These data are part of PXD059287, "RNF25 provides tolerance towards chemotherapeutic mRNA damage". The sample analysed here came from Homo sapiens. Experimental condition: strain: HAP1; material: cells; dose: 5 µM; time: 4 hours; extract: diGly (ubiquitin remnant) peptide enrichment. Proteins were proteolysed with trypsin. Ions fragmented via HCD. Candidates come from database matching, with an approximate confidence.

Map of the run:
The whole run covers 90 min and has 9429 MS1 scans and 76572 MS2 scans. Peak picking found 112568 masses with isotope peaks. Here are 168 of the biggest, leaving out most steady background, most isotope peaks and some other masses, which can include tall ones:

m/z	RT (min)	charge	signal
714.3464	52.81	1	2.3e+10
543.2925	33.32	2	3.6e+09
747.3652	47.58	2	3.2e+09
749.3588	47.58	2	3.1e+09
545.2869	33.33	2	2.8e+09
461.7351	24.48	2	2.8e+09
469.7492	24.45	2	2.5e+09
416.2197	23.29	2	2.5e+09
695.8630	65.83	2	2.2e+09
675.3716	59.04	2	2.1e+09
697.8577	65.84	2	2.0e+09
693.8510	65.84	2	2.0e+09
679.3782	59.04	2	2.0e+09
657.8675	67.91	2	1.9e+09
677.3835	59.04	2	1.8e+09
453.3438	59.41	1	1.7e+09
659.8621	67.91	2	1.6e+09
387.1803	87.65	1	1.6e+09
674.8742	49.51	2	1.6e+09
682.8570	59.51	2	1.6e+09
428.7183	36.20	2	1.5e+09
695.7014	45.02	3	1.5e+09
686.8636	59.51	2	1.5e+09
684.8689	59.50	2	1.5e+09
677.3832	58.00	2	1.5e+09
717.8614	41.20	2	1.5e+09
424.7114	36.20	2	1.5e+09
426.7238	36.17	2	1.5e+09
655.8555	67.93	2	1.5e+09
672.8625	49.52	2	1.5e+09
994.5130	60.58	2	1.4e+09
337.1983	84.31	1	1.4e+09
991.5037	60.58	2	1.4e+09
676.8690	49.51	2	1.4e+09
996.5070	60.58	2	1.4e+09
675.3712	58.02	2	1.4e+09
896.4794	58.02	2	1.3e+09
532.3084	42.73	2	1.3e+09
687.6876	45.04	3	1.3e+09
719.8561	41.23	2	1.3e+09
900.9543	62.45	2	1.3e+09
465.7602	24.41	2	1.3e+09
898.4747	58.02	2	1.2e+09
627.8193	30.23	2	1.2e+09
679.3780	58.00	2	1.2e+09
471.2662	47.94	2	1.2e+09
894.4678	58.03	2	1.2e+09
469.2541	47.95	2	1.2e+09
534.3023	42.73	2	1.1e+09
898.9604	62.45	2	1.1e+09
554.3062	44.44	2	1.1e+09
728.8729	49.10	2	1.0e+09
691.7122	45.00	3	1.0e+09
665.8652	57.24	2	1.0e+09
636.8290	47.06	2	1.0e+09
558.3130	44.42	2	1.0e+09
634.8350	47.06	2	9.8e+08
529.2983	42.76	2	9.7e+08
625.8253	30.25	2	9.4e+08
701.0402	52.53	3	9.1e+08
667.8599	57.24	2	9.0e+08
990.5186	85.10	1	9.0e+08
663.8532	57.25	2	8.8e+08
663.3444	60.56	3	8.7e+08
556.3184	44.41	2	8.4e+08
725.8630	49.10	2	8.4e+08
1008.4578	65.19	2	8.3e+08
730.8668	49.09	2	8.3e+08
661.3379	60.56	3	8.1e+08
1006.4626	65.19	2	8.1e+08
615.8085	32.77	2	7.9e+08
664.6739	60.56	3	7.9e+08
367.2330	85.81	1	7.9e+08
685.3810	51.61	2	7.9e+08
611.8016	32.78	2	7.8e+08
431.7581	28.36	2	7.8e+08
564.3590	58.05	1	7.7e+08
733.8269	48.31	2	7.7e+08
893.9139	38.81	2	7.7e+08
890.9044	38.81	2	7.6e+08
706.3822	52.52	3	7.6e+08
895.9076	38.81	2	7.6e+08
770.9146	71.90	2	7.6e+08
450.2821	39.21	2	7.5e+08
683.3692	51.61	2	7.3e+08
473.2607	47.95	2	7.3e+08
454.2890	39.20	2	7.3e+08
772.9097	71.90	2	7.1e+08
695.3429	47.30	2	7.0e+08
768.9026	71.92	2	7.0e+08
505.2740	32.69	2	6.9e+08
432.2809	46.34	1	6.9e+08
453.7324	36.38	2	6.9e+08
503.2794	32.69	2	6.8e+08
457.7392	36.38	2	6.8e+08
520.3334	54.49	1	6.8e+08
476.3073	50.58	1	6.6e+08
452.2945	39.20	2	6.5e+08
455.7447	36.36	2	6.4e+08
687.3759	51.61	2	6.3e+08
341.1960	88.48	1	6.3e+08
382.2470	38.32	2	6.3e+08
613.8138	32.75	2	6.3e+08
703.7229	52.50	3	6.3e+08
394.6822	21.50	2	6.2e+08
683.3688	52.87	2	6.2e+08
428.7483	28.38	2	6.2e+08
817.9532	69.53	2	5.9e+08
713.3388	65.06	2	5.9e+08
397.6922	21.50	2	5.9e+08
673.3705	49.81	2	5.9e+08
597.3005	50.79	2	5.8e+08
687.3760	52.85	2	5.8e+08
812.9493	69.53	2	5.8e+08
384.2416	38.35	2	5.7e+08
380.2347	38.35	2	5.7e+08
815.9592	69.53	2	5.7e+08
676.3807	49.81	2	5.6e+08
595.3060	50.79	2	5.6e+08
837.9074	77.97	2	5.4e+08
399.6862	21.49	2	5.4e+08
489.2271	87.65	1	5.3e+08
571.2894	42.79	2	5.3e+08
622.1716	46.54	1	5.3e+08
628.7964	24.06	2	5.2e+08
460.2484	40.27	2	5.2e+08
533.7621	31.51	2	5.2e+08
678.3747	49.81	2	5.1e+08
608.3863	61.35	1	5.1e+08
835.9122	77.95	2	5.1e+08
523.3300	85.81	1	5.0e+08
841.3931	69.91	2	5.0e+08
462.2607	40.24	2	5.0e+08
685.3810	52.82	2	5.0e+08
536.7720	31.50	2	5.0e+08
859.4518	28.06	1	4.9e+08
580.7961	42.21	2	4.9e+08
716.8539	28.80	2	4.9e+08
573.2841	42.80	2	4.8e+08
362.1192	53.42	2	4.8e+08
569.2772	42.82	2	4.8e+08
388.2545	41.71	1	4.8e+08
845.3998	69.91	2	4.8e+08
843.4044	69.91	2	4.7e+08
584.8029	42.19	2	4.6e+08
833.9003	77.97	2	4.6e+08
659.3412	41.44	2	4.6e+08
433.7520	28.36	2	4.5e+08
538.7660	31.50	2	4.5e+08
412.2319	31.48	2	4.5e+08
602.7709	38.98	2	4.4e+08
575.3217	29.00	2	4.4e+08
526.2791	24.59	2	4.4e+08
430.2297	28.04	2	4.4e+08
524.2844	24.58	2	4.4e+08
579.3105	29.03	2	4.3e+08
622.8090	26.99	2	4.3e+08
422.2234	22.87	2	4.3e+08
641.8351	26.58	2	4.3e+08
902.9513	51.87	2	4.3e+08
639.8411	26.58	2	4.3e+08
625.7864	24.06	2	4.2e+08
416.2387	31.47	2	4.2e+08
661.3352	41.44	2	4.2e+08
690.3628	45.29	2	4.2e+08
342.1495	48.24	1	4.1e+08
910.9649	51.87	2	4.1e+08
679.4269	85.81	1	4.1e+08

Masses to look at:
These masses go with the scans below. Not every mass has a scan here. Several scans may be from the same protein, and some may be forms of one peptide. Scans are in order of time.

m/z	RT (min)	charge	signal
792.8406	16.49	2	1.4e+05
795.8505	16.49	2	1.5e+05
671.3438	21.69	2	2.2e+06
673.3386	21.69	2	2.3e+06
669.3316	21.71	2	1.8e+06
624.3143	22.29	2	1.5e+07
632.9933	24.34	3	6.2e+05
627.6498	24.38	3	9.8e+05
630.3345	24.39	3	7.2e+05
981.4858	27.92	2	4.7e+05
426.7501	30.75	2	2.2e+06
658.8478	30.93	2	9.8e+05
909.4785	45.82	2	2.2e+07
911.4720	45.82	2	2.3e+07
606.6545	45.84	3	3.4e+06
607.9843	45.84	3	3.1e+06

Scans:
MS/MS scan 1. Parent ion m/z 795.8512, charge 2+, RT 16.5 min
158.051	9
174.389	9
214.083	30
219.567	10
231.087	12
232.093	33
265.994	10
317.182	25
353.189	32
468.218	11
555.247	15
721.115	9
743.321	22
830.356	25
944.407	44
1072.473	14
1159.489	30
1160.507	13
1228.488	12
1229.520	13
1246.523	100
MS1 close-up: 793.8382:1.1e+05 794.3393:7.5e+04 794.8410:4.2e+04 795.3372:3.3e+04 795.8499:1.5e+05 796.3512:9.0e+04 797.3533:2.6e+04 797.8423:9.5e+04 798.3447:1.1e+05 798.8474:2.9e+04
Ion assignments:
y3: 353.19
y4: 468.22
y5: 555.25
y7: 743.32
y8: 830.36
y9: 944.41
y10: 1072.47
y11: 1159.49
y12: 1246.52
b3: 232.09
y12-NH3: 1229.52
b3-H2O: 214.08
Rank 1: SSGISSQNSSTSDGDR(+6.02) (very high)

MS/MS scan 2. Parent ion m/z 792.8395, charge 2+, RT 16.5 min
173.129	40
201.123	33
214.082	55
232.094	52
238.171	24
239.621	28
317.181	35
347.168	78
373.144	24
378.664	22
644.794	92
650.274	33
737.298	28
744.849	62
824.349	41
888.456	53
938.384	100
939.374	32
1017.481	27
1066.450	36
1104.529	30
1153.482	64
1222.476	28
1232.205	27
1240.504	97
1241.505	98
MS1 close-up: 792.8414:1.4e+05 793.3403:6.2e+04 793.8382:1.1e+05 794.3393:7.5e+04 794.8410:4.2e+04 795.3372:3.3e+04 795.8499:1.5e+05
Relative to scan 1, the neutral mass is about 6.02 Da lighter. The peaks in common include scan 1's b3. Shifted by that mass: scan 1's y3 to 347.17, y7 to 737.30, y8 to 824.35, y9 to 938.38, y10 to 1066.45.
Ion assignments:
y3: 347.17
y6: 650.27
y7: 737.30
y8: 824.35
y9: 938.38
y10: 1066.45
y11: 1153.48
y12: 1240.50
b3: 232.09
b3-H2O: 214.08
int(IS-CO): 173.13
int(IS): 201.12
y12 13C: 1241.51
Rank 1: SSGISSQNSSTSDGDR (very high)

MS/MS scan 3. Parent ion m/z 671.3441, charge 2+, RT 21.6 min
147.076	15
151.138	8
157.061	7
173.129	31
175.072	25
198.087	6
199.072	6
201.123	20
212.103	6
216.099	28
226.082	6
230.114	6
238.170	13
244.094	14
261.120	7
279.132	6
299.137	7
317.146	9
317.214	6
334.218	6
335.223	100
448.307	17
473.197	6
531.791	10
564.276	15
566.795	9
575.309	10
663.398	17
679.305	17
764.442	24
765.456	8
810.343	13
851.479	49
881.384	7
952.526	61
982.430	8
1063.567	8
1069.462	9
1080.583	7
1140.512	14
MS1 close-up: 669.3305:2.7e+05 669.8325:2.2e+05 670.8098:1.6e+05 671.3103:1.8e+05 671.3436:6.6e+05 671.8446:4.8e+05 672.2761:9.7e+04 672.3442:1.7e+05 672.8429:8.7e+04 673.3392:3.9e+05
Ion assignments:
y1: 151.14
y2: 238.17
y3: 335.22
y4: 448.31
y6: 663.40
y7: 764.44
y8: 851.48
y9: 952.53
y10: 1080.58
b2: 175.07
y3-H2O: 317.21
y10-NH3: 1063.57
y10-H2O^2: 531.79
y11-H2O^2: 575.31
b2-H2O: 157.06
b3-H2O: 244.09
b5-H2O: 473.20
a2: 147.08
int(SQ-H2O): 198.09
int(QT-H2O): 212.10
int(SQ): 216.10
int(QT): 230.11
int(SQT-H2O): 299.14
int(SQT): 317.15
Rank 1: SSSQTSTSQLPSK(+4.03) (very high)

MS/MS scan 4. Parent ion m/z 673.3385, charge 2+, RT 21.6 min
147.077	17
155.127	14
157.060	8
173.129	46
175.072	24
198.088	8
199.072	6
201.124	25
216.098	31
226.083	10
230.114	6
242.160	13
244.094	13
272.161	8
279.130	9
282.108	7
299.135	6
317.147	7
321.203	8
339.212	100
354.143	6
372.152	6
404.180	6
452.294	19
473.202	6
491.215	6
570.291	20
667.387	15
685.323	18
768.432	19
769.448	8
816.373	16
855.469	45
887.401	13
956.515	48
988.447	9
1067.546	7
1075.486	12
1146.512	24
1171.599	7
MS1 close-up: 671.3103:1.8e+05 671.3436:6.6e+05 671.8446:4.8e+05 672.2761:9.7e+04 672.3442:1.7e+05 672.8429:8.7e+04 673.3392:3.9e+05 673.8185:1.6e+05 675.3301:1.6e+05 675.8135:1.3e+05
Against scan 3, the neutral mass is about 3.99 Da heavier. Recurring here: that scan's b2. Shifted by that mass: that scan's y1 to 155.13, y2 to 242.16, y3 to 339.21, y4 to 452.29, y6 to 667.39.
Ion assignments:
y1: 155.13
y2: 242.16
y3: 339.21
y4: 452.29
y6: 667.39
y7: 768.43
y8: 855.47
y9: 956.52
y11: 1171.60
b2: 175.07
b5: 491.22
y3-H2O: 321.20
y10-NH3: 1067.55
b2-H2O: 157.06
b3-H2O: 244.09
b4-H2O: 372.15
b5-H2O: 473.20
a2: 147.08
int(SQ-H2O): 198.09
int(SQ): 216.10
int(QT): 230.11
int(SQT-H2O): 299.14
int(SQT): 317.15
int(SSQT): 404.18
Rank 1: SSSQTSTSQLPSK(+8.01) (very high)

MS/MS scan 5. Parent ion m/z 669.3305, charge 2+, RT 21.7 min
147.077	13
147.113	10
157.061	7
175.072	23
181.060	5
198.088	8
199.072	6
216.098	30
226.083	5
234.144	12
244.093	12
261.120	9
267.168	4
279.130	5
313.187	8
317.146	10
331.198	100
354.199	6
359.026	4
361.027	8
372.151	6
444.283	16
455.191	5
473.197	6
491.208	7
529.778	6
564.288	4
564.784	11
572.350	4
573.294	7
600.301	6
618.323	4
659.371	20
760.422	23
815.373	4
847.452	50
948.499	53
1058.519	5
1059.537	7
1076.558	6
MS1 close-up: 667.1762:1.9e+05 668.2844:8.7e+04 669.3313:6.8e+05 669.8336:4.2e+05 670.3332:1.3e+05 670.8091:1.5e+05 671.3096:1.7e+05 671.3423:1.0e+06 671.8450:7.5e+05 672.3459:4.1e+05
Compared with scan 3, the neutral mass is about 4.03 Da lighter. The peaks in common include scan 3's b2. Moved by the same mass: that scan's y1 to 147.11, y2 to 234.14, y3 to 331.20, y4 to 444.28, y6 to 659.37.
Ion assignments:
y1: 147.11
y2: 234.14
y3: 331.20
y4: 444.28
y6: 659.37
y7: 760.42
y8: 847.45
y9: 948.50
y10: 1076.56
b2: 175.07
b5: 491.21
y3-H2O: 313.19
y10-NH3: 1059.54
y10-H2O^2: 529.78
y11-H2O^2: 573.29
b2-H2O: 157.06
b3-H2O: 244.09
b4-H2O: 372.15
b5-H2O: 473.20
a2: 147.08
int(SQ-H2O): 198.09
int(SQ): 216.10
int(SQT): 317.15
Rank 1: SSSQTSTSQLPSK (very high)

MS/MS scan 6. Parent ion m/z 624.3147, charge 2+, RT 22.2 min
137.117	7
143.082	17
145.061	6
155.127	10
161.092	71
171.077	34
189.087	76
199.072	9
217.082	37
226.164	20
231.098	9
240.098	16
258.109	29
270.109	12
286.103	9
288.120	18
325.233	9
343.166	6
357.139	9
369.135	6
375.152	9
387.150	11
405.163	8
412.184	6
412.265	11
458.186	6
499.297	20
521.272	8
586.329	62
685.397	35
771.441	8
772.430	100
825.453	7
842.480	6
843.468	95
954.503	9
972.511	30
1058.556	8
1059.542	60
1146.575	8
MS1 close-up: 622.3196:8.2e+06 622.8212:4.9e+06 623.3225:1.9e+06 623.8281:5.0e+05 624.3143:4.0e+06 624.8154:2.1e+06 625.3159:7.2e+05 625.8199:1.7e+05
Ion assignments:
y1: 155.13
y2: 226.16
y3: 325.23
y4: 412.27
y5: 499.30
y6: 586.33
y7: 685.40
y8: 772.43
y9: 843.47
y10: 972.51
y11: 1059.54
y12: 1146.58
b2: 189.09
b4: 405.16
y1-H2O: 137.12
y9-H2O: 825.45
y10-H2O: 954.50
y11-H2O^2: 521.27
b2-H2O: 171.08
b3-H2O: 258.11
b4-H2O: 387.15
b5-H2O: 458.19
a2: 161.09
int(SE-H2O): 199.07
int(SE): 217.08
int(SEA-H2O): 270.11
int(SEA): 288.12
int(SSEA): 375.15
Rank 1: TSSEASVSSSVAK(+8.01) (very high)

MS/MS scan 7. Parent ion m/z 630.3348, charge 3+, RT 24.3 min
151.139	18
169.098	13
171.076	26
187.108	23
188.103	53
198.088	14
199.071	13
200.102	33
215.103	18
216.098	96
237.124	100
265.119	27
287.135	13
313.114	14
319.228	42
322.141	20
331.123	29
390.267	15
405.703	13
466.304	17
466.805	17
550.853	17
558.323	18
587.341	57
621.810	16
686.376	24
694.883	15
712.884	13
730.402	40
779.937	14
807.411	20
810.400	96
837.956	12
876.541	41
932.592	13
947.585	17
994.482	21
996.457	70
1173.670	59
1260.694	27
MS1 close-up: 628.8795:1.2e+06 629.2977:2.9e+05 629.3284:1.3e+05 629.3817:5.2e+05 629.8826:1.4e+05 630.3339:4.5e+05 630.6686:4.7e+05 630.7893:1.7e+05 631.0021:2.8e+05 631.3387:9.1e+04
Ion assignments:
y1: 151.14
y3: 319.23
y4: 390.27
y8: 876.54
y9: 947.59
y11: 1173.67
y11^2: 587.34
y12: 1260.69
y13^2: 694.88
y14^2: 730.40
y15^2: 779.94
b2: 216.10
b3: 331.12
b12^2: 621.81
y13-NH3^2: 686.38
b2-H2O: 198.09
b2-NH3: 199.07
b3-H2O: 313.11
a2: 188.10
int(AP): 169.10
int(DV-CO): 187.11
int(AQ): 200.10
int(DV): 215.10
int(AQS): 287.14
int(PK(+4.03)QEA): 558.32
Rank 1: NTDVAQSPEAPK(+4.03)QEAPAK(+4.03) (very high)

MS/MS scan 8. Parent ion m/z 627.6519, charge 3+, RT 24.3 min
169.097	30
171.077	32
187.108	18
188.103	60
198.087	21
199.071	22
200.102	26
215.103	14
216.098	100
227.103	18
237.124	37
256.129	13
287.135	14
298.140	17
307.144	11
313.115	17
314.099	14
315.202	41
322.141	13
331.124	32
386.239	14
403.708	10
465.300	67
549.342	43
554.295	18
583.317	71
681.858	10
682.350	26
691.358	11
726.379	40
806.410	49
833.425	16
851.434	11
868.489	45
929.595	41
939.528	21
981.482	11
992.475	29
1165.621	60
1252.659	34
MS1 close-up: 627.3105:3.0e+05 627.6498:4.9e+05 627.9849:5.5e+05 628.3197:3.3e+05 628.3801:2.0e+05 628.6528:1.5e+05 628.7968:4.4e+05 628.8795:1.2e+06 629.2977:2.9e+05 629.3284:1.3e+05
Compared with scan 7, the neutral mass is about 8.05 Da lighter. Recurring here: that scan's b2 and b3. Shifted by that mass, divided by the ion's charge: that scan's y8 to 868.49, y9 to 939.53, y11 to 1165.62, y11^2 to 583.32, y12 to 1252.66.
Ion assignments:
y3: 315.20
y4: 386.24
y8: 868.49
y9: 939.53
y11: 1165.62
y11^2: 583.32
y12: 1252.66
y14^2: 726.38
y16^2: 833.43
b2: 216.10
b3: 331.12
y13-H2O^2: 681.86
y13-NH3^2: 682.35
b2-H2O: 198.09
b2-NH3: 199.07
b3-H2O: 313.12
b3-NH3: 314.10
a2: 188.10
int(AP): 169.10
int(DV-CO): 187.11
int(AQ): 200.10
int(DV): 215.10
int(PE): 227.10
int(AQS): 287.14
int(PEA): 298.14
int(PKQEA): 554.30
Rank 1: NTDVAQSPEAPKQEAPAK (very high)

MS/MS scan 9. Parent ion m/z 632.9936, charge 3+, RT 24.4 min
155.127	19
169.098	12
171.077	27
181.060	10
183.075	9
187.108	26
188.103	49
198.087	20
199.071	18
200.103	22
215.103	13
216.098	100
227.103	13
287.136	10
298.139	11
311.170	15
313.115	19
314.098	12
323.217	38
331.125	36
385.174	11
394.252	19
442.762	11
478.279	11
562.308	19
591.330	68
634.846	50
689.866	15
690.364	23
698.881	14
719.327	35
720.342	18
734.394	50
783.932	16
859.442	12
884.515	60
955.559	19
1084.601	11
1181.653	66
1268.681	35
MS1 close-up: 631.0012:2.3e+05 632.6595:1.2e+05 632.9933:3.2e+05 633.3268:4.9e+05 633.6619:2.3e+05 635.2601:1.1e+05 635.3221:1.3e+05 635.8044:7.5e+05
Against scan 8, the neutral mass is about 16.03 Da heavier. The peaks in common include scan 8's b2 and b3. Shifted by that mass, divided by the ion's charge: that scan's y8 to 884.52, y9 to 955.56, y11 to 1181.65, y11^2 to 591.33, y12 to 1268.68.
Ion assignments:
y1: 155.13
y3: 323.22
y4: 394.25
y8: 884.52
y8^2: 442.76
y9: 955.56
y9^2: 478.28
y10: 1084.60
y11: 1181.65
y11^2: 591.33
y12: 1268.68
y12^2: 634.85
y13^2: 698.88
y14^2: 734.39
y15^2: 783.93
b2: 216.10
b3: 331.13
y13-H2O^2: 689.87
y13-NH3^2: 690.36
b2-H2O: 198.09
b2-NH3: 199.07
b3-H2O: 313.12
b3-NH3: 314.10
a2: 188.10
int(AP): 169.10
int(DV-CO): 187.11
int(AQ): 200.10
int(DV): 215.10
int(PE): 227.10
int(AQS): 287.14
int(PEA): 298.14
int(SPEA): 385.17
int(PK(+8.01)QEA): 562.31
Rank 1: NTDVAQSPEAPK(+8.01)QEAPAK(+8.01) (very high)

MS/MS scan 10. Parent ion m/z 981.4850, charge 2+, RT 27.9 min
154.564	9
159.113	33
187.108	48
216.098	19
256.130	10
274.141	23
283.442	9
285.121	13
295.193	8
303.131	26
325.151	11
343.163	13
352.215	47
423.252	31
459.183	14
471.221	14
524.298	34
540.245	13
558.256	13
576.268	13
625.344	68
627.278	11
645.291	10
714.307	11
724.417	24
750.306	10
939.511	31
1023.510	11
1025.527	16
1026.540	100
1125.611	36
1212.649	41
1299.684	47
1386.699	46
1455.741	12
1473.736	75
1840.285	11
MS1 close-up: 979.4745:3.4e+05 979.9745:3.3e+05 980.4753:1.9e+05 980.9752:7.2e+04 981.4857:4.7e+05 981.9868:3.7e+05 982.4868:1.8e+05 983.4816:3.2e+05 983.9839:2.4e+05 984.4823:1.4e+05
Ion assignments:
y3: 295.19
y4: 352.22
y5: 423.25
y6: 524.30
y7: 625.34
y8: 724.42
y10: 939.51
y11: 1026.54
y12: 1125.61
y13: 1212.65
y14: 1299.68
y15: 1386.70
y16: 1473.74
b2: 187.11
b3: 274.14
b6: 576.27
y16-H2O: 1455.74
b3-H2O: 256.13
b4-H2O: 343.16
b5-H2O: 471.22
b6-H2O: 558.26
b7-H2O: 645.29
a2: 159.11
int(SQ): 216.10
int(SSQ-H2O): 285.12
int(SSQ): 303.13
Rank 1: SVSSQSSSSVSSQVTTAGSGK(+4.03) (very high)

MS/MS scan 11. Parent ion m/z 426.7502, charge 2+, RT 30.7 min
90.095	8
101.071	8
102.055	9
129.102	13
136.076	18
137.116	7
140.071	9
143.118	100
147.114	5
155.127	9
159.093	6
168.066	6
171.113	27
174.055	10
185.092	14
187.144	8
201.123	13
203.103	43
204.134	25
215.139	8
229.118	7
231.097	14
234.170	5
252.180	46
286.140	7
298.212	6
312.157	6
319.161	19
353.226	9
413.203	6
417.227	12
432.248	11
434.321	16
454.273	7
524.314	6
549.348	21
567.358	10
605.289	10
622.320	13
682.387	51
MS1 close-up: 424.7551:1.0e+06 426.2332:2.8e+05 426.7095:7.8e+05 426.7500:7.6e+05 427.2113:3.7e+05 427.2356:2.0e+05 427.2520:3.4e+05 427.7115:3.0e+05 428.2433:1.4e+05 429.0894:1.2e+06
Ion assignments:
y1: 147.11
y2: 204.13
y4: 454.27
y6: 682.39
b2: 171.11
y1-H2O: 129.10
a2: 143.12
Rank 1: AVLDLHGK (high)

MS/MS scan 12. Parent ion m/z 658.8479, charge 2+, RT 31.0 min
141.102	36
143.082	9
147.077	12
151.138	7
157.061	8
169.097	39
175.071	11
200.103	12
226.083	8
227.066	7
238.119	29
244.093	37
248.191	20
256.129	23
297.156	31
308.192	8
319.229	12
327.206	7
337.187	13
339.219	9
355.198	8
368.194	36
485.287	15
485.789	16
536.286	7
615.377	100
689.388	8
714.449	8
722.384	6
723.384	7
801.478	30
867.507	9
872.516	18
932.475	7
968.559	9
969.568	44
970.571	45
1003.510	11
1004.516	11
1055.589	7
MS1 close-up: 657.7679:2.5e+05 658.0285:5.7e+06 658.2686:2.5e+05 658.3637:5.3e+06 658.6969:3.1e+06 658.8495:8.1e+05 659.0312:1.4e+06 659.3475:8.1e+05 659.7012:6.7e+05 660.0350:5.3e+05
Ion assignments:
y1: 151.14
y3: 339.22
y8: 867.51
y9: 968.56
y10: 1055.59
b2: 175.07
b2-H2O: 157.06
b3-H2O: 244.09
a2: 147.08
Rank 1: SSSSTNTSLLTSK(+4.03) (high)

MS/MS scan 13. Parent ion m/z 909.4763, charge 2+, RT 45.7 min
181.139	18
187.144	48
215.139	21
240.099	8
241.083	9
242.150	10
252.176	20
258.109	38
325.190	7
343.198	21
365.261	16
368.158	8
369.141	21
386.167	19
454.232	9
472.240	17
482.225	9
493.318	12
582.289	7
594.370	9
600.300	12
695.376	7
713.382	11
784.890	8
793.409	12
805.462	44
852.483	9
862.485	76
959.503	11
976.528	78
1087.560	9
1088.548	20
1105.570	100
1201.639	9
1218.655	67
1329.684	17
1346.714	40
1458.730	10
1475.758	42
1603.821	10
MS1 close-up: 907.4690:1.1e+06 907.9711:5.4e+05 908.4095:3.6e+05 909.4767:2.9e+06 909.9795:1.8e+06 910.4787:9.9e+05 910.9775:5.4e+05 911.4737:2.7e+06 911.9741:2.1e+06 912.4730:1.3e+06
Ion assignments:
y1: 181.14
y2: 252.18
y3: 365.26
y4: 493.32
y5: 594.37
y7: 805.46
y8: 862.49
y9: 976.53
y10: 1105.57
y11: 1218.66
y12: 1346.71
y13: 1475.76
y14: 1603.82
b2: 215.14
b3: 343.20
b4: 472.24
b5: 600.30
b6: 713.38
y9-NH3: 959.50
y10-H2O: 1087.56
y10-NH3: 1088.55
y11-NH3: 1201.64
y12-NH3: 1329.68
y13-NH3: 1458.73
y14-H2O^2: 793.41
b3-H2O: 325.19
b4-H2O: 454.23
b5-H2O: 582.29
b6-H2O: 695.38
a2: 187.14
int(QE-H2O): 240.10
int(LQ): 242.15
int(QE): 258.11
int(QEQ-H2O): 368.16
int(QEQ): 386.17
Rank 1: TLQEQLENGPNTQLAR(+6.02) (very high)

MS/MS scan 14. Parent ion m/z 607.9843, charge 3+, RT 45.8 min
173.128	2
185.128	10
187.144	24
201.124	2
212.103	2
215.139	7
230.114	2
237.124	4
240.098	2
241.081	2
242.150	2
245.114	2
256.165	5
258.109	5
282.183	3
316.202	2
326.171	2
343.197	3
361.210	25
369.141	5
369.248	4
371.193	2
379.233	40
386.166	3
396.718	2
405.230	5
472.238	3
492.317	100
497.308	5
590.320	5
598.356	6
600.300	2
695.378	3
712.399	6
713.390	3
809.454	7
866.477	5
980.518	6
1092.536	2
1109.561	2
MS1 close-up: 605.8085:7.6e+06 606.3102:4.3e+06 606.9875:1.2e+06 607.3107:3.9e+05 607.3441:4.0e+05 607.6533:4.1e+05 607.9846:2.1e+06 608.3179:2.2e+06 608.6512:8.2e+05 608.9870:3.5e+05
Relative to scan 13, the neutral mass is about 3.99 Da heavier. Shared peaks include scan 13's b2, b3, b4, b5 and b6. Moved by the same mass: that scan's y1 to 185.13, y2 to 256.17, y3 to 369.25, y4 to 497.31, y5 to 598.36.
Ion assignments:
y1: 185.13
y2: 256.17
y3: 369.25
y4: 497.31
y5: 598.36
y6: 712.40
y7: 809.45
y7^2: 405.23
y8: 866.48
y9: 980.52
y10: 1109.56
b2: 215.14
b3: 343.20
b4: 472.24
b5: 600.30
b6: 713.39
y7-NH3^2: 396.72
b3-NH3: 326.17
b6-H2O: 695.38
b10-H2O: 1092.54
a2: 187.14
int(LQE): 371.19
int(QEQ): 386.17
Rank 1: TLQEQLENGPNTQLAR(+10.01) (very high)

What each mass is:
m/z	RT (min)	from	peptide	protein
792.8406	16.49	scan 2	SSGISSQNSSTSDGDR	CDKN2AIP
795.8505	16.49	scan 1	SSGISSQNSSTSDGDR(+6.02)	CDKN2AIP
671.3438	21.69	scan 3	SSSQTSTSQLPSK(+4.03)	CDKN2AIP
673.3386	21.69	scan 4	SSSQTSTSQLPSK(+8.01)	CDKN2AIP
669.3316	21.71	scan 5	SSSQTSTSQLPSK	CDKN2AIP
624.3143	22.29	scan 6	TSSEASVSSSVAK(+8.01)	CDKN2AIP
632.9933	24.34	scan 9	NTDVAQSPEAPK(+8.01)QEAPAK(+8.01)	RRBP1
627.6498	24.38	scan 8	NTDVAQSPEAPKQEAPAK	RRBP1
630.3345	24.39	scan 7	NTDVAQSPEAPK(+4.03)QEAPAK(+4.03)	RRBP1
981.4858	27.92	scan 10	SVSSQSSSSVSSQVTTAGSGK(+4.03)	CDKN2AIP
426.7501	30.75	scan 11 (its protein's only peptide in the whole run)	AVLDLHGK	PABPC5 (rests on one peptide)
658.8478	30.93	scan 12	SSSSTNTSLLTSK(+4.03)	CDKN2AIP
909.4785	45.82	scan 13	TLQEQLENGPNTQLAR(+6.02)	RRBP1
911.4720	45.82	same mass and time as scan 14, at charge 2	TLQEQLENGPNTQLAR(+10.01)	RRBP1
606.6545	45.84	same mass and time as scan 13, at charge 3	TLQEQLENGPNTQLAR(+6.02)	RRBP1
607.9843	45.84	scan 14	TLQEQLENGPNTQLAR(+10.01)	RRBP1

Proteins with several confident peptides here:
- Scans 1, 2, 3, 4, 5, 6, 10 and 12: 5 peptides of CDKN2A-interacting protein (CDKN2AIP, Q9NXV6). These scans cover residues 193-229, 323-335, 349-361 and 400-412 of its 580 residues.
- Scans 7, 8, 9, 13 and 14: 2 peptides of Ribosome-binding protein 1 (RRBP1, Q9P2E9). These scans cover residues 609-626 and 782-797 of its 1410 residues.